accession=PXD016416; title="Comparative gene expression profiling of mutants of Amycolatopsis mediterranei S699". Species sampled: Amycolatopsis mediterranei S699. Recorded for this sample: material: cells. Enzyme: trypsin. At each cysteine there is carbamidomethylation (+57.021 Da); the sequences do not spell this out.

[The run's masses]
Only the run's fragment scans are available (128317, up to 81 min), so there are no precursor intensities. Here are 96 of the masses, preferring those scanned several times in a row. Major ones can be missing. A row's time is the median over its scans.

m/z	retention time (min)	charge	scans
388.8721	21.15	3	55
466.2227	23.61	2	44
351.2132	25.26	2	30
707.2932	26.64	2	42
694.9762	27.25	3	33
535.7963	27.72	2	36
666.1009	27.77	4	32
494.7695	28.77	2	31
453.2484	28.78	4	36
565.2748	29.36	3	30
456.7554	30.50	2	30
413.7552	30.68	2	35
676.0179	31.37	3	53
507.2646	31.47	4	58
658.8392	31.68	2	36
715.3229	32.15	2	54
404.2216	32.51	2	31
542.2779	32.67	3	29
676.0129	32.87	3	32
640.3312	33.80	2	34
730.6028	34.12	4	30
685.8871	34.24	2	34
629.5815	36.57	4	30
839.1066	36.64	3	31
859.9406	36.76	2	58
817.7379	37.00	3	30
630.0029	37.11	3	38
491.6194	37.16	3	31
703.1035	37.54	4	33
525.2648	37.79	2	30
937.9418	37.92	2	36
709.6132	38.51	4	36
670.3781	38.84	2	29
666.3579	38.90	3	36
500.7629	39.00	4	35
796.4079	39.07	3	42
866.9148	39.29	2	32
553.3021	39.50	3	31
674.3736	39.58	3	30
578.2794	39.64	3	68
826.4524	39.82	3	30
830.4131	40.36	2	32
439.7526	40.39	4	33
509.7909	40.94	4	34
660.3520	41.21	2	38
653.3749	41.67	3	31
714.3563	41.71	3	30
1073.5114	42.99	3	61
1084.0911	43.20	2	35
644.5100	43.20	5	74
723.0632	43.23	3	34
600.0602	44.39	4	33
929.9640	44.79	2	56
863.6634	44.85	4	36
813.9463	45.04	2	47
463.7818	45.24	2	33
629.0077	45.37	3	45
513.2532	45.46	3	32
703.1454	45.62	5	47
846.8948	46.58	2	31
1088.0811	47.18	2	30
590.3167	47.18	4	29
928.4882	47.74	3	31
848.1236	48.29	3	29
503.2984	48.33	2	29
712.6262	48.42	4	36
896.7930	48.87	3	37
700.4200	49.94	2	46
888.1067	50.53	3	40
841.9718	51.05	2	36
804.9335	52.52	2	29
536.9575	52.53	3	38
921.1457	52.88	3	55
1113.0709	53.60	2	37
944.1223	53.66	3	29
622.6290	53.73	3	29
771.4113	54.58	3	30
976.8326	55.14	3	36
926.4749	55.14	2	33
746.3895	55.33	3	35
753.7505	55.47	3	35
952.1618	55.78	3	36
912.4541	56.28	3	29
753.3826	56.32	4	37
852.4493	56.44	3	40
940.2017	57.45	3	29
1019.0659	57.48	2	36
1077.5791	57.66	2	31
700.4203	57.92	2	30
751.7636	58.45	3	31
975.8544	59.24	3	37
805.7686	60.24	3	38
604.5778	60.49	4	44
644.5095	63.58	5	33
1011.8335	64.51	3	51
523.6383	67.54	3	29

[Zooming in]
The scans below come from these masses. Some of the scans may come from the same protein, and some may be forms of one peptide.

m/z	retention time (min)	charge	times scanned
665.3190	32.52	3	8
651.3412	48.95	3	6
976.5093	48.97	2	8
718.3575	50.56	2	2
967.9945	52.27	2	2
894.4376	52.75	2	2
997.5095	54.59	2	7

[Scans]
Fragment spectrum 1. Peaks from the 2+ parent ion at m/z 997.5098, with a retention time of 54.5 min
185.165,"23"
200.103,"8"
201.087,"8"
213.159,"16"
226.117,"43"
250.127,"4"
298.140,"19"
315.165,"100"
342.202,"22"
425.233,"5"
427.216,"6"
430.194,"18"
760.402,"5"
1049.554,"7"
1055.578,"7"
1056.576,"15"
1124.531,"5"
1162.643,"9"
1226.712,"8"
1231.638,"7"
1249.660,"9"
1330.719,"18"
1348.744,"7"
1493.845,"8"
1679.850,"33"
Marked peaks: 185.165 -> a2, 200.103 -> y2-H2O, 201.087 -> y2-NH3, 213.159 -> b2, 226.117 -> internal PQ, 298.140 -> y3-NH3, 315.165 -> y3, 342.202 -> b3, 430.194 -> y4, 1049.554 -> b10, 1162.643 -> b11, 1348.744 -> b13, 1679.850 -> b16
Peptide matches:
1. VIELTGVAEHLSVSEDPQA (0.90)
From: Anti-sigma factor antagonist (RAM_01475, A0A9R0U5Q9)

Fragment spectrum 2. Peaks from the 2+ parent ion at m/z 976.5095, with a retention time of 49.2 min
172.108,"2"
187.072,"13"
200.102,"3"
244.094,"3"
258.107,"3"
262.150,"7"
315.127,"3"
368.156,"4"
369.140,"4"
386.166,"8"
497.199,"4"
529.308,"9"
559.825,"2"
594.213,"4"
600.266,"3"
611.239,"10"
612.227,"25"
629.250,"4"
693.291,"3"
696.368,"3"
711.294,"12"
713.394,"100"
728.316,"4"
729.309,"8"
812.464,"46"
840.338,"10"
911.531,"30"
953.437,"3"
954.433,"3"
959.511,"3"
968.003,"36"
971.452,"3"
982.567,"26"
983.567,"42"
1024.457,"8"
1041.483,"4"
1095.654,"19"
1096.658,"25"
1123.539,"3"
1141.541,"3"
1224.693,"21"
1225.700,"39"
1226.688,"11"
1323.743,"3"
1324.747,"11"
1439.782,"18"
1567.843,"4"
Marked peaks: 172.108 -> a2, 187.072 -> internal GE, 200.102 -> b2, 244.094 -> internal QD, 258.107 -> internal EQ, 262.150 -> y2, 315.127 -> internal GEQ, 368.156 -> b4-H2O, 369.140 -> b4-NH3, 386.166 -> b4, 497.199 -> b5-NH3, 529.308 -> y5, 611.239 -> b6-H2O, 612.227 -> b6-NH3, 629.250 -> b6, 696.368 -> y7-NH3, 711.294 -> b7-NH3, 713.394 -> y7, 728.316 -> b7, 812.464 -> y8, 840.338 -> b8-NH3, 911.531 -> y9, 968.003 -> precursor-NH3 2+, 982.567 -> y10, 1024.457 -> b10-NH3, 1041.483 -> b10, 1095.654 -> y11, 1096.658 -> y11 M+1, 1123.539 -> b11-NH3, 1224.693 -> y12, 1323.743 -> y13
Peptide matches:
1. QAGEQDVELAVVPSPAVSR (0.99)
From: Anti-sigma factor antagonist (RAM_01475, A0A9R0U5Q9)

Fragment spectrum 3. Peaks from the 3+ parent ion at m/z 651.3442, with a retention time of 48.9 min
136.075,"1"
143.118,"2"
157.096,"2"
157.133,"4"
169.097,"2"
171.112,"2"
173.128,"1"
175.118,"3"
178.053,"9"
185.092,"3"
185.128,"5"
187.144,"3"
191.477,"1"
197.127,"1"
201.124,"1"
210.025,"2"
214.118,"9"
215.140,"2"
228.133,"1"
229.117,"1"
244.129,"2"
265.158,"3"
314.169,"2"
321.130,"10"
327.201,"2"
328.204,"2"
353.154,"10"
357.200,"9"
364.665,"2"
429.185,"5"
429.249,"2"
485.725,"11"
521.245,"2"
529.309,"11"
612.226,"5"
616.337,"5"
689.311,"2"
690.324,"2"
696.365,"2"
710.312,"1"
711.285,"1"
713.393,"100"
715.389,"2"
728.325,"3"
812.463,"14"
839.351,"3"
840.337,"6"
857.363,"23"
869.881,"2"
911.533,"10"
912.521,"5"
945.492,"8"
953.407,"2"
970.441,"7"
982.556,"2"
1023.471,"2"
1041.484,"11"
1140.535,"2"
The same neutral mass as scan 2, in a different charge state and at about the same time. Shared peaks include scan 2's b7, b10, y5, y7, y8, y9 and y10.
Marked peaks: 143.118 -> internal AV-CO, 157.096 -> internal PS-CO, 157.133 -> internal LA-CO, 169.097 -> internal PA, 171.112 -> internal AV, 175.118 -> y1, 185.092 -> internal PS, 185.128 -> internal LA, 197.127 -> internal VP, 201.124 -> internal VE-CO, 229.117 -> internal VE, 265.158 -> y5 2+, 314.169 -> internal ELA, 357.200 -> y7 2+, 529.309 -> y5, 612.226 -> b6-NH3, 616.337 -> y6, 696.365 -> y7-NH3, 710.312 -> b7-H2O, 711.285 -> b7-NH3, 713.393 -> y7, 728.325 -> b7, 812.463 -> y8, 839.351 -> b8-H2O, 840.337 -> b8-NH3, 857.363 -> b8, 911.533 -> y9, 970.441 -> b9, 982.556 -> y10, 1023.471 -> b10-H2O, 1041.484 -> b10
Peptide matches:
1. QAGEQDVELAVVPSPAVSR (0.99)
From: Anti-sigma factor antagonist (RAM_01475, A0A9R0U5Q9)

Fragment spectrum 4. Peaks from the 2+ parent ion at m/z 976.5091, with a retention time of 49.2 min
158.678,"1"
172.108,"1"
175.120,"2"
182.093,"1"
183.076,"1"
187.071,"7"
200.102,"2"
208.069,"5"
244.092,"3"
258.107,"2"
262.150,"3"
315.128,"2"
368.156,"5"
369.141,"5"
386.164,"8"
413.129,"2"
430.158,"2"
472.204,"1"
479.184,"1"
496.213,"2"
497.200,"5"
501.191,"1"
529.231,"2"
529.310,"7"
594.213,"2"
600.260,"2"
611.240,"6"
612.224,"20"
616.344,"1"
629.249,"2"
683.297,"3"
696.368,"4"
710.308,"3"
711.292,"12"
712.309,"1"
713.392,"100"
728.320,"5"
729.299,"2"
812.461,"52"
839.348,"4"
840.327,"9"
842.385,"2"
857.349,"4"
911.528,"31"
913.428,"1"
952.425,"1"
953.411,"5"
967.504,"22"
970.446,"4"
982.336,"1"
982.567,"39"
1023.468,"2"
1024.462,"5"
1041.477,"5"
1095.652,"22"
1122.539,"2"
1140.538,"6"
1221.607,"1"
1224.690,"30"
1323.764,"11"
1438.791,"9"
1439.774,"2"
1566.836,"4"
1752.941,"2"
Same precursor as scan 2 and at about the same time. The peaks in common include that scan's y5, y7, y8, y9, y10, y11, y12 and y13.
Marked peaks: 172.108 -> a2, 175.120 -> y1, 182.093 -> b2-H2O, 183.076 -> b2-NH3, 187.071 -> internal GE, 200.102 -> b2, 244.092 -> internal QD, 258.107 -> internal EQ, 262.150 -> y2, 315.128 -> internal GEQ, 368.156 -> b4-H2O, 369.141 -> b4-NH3, 386.164 -> b4, 430.158 -> internal GEQD, 472.204 -> internal EQDV, 496.213 -> b5-H2O, 497.200 -> b5-NH3, 529.310 -> y5, 611.240 -> b6-H2O, 612.224 -> b6-NH3, 616.344 -> y6, 629.249 -> b6, 696.368 -> y7-NH3, 710.308 -> b7-H2O, 711.292 -> b7-NH3, 713.392 -> y7, 728.320 -> b7, 812.461 -> y8, 839.348 -> b8-H2O, 840.327 -> b8-NH3, 857.349 -> b8, 911.528 -> y9, 952.425 -> b9-H2O, 953.411 -> b9-NH3, 967.504 -> precursor-H2O 2+, 970.446 -> b9, 982.567 -> y10, 1023.468 -> b10-H2O, 1024.462 -> b10-NH3, 1041.477 -> b10, 1095.652 -> y11, 1122.539 -> b11-H2O, 1140.538 -> b11, 1221.607 -> b12-H2O, 1224.690 -> y12, 1323.764 -> y13, 1438.791 -> y14, 1566.836 -> y15
Peptide matches:
1. QAGEQDVELAVVPSPAVSR (0.99)
From: Anti-sigma factor antagonist (RAM_01475, A0A9R0U5Q9)

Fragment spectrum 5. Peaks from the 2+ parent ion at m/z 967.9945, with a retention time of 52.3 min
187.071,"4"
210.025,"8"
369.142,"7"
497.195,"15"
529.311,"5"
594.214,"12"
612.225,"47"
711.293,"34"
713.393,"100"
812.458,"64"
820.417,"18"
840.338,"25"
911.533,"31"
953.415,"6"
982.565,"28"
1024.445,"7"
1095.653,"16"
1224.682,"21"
Compared with scan 4, the neutral mass is about 17.03 Da lighter. Shared peaks include scan 4's y5, y7, y8, y9, y10, y11 and y12. Moved by the same mass: that scan's b4 to 369.142, b6 to 612.225, b7 to 711.293, b8 to 840.338, b9 to 953.415.
Marked peaks: 187.071 -> internal GE, 369.142 -> b4, 497.195 -> b5, 529.311 -> y5, 594.214 -> b6-H2O, 612.225 -> b6, 711.293 -> b7, 713.393 -> y7, 812.458 -> y8, 840.338 -> b8, 911.533 -> y9, 953.415 -> b9, 982.565 -> y10, 1024.445 -> b10, 1095.653 -> y11, 1224.682 -> y12
Peptide matches:
1. (-17.03)-QAGEQDVELAVVPSPAVSR (0.99)
From: Anti-sigma factor antagonist (RAM_01475, A0A9R0U5Q9)

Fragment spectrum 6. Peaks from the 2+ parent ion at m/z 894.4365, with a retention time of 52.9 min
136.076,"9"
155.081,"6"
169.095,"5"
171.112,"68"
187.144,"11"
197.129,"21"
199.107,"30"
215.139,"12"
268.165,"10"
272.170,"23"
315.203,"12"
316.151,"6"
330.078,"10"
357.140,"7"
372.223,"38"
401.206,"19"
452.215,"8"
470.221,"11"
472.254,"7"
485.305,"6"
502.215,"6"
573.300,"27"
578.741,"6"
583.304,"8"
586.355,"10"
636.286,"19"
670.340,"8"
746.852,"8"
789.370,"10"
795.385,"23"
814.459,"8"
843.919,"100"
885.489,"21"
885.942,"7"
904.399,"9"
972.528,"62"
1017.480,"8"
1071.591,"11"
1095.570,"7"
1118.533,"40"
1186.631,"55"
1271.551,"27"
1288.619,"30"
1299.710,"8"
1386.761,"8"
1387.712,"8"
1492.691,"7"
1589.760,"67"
Marked peaks: 155.081 -> internal PG, 171.112 -> a2, 187.144 -> internal IT-CO, 197.129 -> internal IT-H2O, 199.107 -> b2, 215.139 -> internal IT, 268.165 -> a3, 272.170 -> y2, 401.206 -> y3, 472.254 -> internal PGFGI, 573.300 -> y5, 789.370 -> y7, 795.385 -> y15 2+, 843.919 -> y16 2+, 885.942 -> precursor-NH3 2+, 904.399 -> y8, 1017.480 -> y9, 1118.533 -> y10, 1288.619 -> y12, 1589.760 -> y15
Peptide matches:
1. TPPGFGITLDTDATEPR (0.90)
From: Anti-sigma factor antagonist (RAM_01475, A0A9R0U5Q9)

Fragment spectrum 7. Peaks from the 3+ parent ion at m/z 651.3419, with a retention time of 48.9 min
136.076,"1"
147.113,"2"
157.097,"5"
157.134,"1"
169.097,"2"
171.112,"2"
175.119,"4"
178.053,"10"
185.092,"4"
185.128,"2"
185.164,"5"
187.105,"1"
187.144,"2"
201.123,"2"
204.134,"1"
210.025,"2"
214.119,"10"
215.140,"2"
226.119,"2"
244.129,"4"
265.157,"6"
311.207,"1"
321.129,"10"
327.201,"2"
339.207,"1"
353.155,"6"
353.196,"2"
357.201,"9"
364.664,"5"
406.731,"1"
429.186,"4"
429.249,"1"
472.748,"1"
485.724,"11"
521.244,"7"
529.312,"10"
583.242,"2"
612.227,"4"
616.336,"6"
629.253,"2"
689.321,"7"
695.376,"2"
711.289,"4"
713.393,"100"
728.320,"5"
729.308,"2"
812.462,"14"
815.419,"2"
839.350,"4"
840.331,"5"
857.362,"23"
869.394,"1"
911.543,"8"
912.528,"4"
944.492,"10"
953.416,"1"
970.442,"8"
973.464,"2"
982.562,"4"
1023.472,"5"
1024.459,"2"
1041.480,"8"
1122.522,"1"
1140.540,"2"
Same neutral mass as scan 4, in a different charge state and at about the same time. Shared peaks include that scan's b11, y1, y5, y6, y7, y8, y9 and y10.
Marked peaks: 157.097 -> internal PS-CO, 157.134 -> internal LA-CO, 169.097 -> internal PA, 171.112 -> internal AV, 175.119 -> y1, 185.092 -> internal PS, 185.128 -> internal LA, 265.157 -> y5 2+, 357.201 -> y7 2+, 406.731 -> y8 2+, 529.312 -> y5, 612.227 -> b6-NH3, 616.336 -> y6, 629.253 -> b6, 695.376 -> y7-H2O, 711.289 -> b7-NH3, 713.393 -> y7, 728.320 -> b7, 812.462 -> y8, 839.350 -> b8-H2O, 840.331 -> b8-NH3, 857.362 -> b8, 911.543 -> y9, 953.416 -> b9-NH3, 970.442 -> b9, 982.562 -> y10, 1023.472 -> b10-H2O, 1024.459 -> b10-NH3, 1041.480 -> b10, 1122.522 -> b11-H2O, 1140.540 -> b11
Peptide matches:
1. QAGEQDVELAVVPSPAVSR (0.99)
From: Anti-sigma factor antagonist (RAM_01475, A0A9R0U5Q9)

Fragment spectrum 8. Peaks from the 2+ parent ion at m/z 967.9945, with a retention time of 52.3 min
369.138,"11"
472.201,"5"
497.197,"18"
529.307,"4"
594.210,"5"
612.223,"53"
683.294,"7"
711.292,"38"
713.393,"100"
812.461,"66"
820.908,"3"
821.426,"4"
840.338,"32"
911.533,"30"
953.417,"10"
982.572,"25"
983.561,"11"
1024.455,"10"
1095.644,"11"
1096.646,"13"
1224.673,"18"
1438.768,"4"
The same precursor as scan 5 and at about the same time. Recurring here: scan 5's b9, b10, y5, y7, y8, y9, y10 and y11.
Marked peaks: 369.138 -> b4, 472.201 -> internal EQDV, 497.197 -> b5, 529.307 -> y5, 594.210 -> b6-H2O, 612.223 -> b6, 683.294 -> a7, 711.292 -> b7, 713.393 -> y7, 812.461 -> y8, 840.338 -> b8, 911.533 -> y9, 953.417 -> b9, 982.572 -> y10, 1024.455 -> b10, 1095.644 -> y11, 1096.646 -> y11 M+1, 1438.768 -> y14
Peptide matches:
1. (-17.03)-QAGEQDVELAVVPSPAVSR (0.99)
From: Anti-sigma factor antagonist (RAM_01475, A0A9R0U5Q9)

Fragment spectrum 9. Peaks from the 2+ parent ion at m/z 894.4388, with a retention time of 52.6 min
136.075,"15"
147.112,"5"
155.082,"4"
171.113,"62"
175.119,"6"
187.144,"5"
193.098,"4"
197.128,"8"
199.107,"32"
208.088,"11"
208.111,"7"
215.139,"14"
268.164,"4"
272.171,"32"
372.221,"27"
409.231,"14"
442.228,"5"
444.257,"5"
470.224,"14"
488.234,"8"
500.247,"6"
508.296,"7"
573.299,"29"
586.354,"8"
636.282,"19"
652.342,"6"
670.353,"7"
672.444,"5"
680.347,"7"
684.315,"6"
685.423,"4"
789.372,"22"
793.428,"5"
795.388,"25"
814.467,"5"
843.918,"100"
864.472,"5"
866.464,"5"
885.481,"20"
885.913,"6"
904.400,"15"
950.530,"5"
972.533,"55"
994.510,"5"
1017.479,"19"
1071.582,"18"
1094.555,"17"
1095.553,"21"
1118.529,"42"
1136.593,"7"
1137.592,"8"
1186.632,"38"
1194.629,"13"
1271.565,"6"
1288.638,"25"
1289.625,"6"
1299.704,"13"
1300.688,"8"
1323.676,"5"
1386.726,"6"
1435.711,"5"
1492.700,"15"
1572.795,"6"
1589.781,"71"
Same precursor as scan 6 and at about the same time. Shared peaks include scan 6's y7, y8, y9, y10, y12, y15, y15 2+ and y16 2+.
Marked peaks: 155.082 -> internal PG, 171.113 -> a2, 175.119 -> y1, 187.144 -> internal IT-CO, 197.128 -> internal IT-H2O, 199.107 -> b2, 215.139 -> internal IT, 268.164 -> a3, 272.171 -> y2, 500.247 -> b5, 573.299 -> y5, 652.342 -> b7-H2O, 670.353 -> b7, 789.372 -> y7, 795.388 -> y15 2+, 843.918 -> y16 2+, 866.464 -> b9-H2O, 885.913 -> precursor-NH3 2+, 904.400 -> y8, 1017.479 -> y9, 1118.529 -> y10, 1288.638 -> y12, 1435.711 -> y13, 1492.700 -> y14, 1589.781 -> y15
Peptide matches:
1. TPPGFGITLDTDATEPR (0.90)
From: Anti-sigma factor antagonist (RAM_01475, A0A9R0U5Q9)

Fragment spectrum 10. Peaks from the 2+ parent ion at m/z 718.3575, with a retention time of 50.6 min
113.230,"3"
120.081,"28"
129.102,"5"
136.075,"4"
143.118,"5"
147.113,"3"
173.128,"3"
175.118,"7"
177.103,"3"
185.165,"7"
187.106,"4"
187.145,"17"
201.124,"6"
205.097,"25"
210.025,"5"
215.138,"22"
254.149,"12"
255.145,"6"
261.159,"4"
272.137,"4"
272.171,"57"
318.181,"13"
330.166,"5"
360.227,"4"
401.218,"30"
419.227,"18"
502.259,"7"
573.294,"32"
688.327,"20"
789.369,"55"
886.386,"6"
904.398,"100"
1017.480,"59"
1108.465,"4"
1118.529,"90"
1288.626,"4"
Relative to scan 6, this peptide measures about 352.16 Da lighter. Shared peaks include that scan's y2, y5, y7, y8, y9, y10 and y12.
Marked peaks: 120.081 -> F immonium, 175.118 -> y1, 177.103 -> a2, 187.145 -> internal IT-CO, 205.097 -> b2, 215.138 -> internal IT, 255.145 -> y2-NH3, 272.171 -> y2, 318.181 -> b3, 330.166 -> internal TLD, 401.218 -> y3, 419.227 -> b4, 502.259 -> y4, 573.294 -> y5, 688.327 -> y6, 789.369 -> y7, 886.386 -> y8-H2O, 904.398 -> y8, 1017.480 -> y9, 1118.529 -> y10, 1288.626 -> y12
Peptide matches:
1. FGITLDTDATEPR (0.99)
From: Anti-sigma factor antagonist (RAM_01475, A0A9R0U5Q9)

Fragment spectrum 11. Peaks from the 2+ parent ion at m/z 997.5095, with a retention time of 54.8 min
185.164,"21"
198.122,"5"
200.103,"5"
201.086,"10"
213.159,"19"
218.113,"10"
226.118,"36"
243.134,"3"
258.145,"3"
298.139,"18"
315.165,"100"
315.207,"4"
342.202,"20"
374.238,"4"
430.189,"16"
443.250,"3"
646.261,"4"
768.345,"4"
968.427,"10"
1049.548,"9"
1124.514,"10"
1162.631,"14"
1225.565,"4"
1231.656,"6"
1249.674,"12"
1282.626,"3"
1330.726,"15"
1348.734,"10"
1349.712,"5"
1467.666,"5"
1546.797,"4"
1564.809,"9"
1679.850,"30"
Same precursor as scan 1 and at about the same time. Recurring here: that scan's b2, b3, b10, b11, b13, b16, y3 and y4.
Marked peaks: 185.164 -> a2, 198.122 -> internal PQ-CO, 200.103 -> y2-H2O, 201.086 -> y2-NH3, 213.159 -> b2, 218.113 -> y2, 226.118 -> internal PQ, 243.134 -> internal IE, 258.145 -> internal TGV, 298.139 -> y3-NH3, 315.165 -> y3, 342.202 -> b3, 430.189 -> y4, 646.261 -> y6, 1049.548 -> b10, 1162.631 -> b11, 1231.656 -> b12-H2O, 1249.674 -> b12, 1330.726 -> b13-H2O, 1348.734 -> b13, 1546.797 -> b15-H2O, 1564.809 -> b15, 1679.850 -> b16
Peptide matches:
1. VIELTGVAEHLSVSEDPQA (0.99)
From: Anti-sigma factor antagonist (RAM_01475, A0A9R0U5Q9)

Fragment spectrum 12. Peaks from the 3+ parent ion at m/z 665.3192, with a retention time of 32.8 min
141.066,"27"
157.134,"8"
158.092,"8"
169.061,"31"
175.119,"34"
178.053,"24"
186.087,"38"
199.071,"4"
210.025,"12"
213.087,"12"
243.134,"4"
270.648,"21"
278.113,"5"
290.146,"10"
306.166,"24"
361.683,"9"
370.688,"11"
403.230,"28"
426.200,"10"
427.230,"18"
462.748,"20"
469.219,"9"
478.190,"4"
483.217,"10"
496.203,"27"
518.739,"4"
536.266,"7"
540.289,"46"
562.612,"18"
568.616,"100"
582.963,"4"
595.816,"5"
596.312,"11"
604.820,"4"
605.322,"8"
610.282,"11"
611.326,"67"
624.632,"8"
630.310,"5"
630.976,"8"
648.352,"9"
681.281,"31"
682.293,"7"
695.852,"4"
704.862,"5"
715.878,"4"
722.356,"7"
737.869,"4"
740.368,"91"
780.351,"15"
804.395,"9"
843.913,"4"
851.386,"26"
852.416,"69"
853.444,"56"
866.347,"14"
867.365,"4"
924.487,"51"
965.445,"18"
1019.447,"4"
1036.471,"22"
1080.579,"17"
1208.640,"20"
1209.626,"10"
Marked peaks: nothing assigned
Peptide matches: unidentified

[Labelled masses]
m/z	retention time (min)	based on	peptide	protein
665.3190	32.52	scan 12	unknown	-
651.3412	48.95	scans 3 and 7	QAGEQDVELAVVPSPAVSR	Anti-sigma factor antagonist (A0A9R0U5Q9)
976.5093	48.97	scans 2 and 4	QAGEQDVELAVVPSPAVSR	Anti-sigma factor antagonist (A0A9R0U5Q9)
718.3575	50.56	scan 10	FGITLDTDATEPR	Anti-sigma factor antagonist (A0A9R0U5Q9)
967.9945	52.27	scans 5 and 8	(-17.03)-QAGEQDVELAVVPSPAVSR	Anti-sigma factor antagonist (A0A9R0U5Q9)
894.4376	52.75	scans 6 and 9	TPPGFGITLDTDATEPR	Anti-sigma factor antagonist (A0A9R0U5Q9)
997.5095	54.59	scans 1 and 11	VIELTGVAEHLSVSEDPQA	Anti-sigma factor antagonist (A0A9R0U5Q9)

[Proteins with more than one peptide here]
- Scans 1, 2, 3, 4, 5, 6, 7, 8, 9, 10 and 11: 4 peptides of Anti-sigma factor antagonist (RAM_01475, A0A9R0U5Q9). These scans cover residues 9-25 and 80-117 of its 117 residues.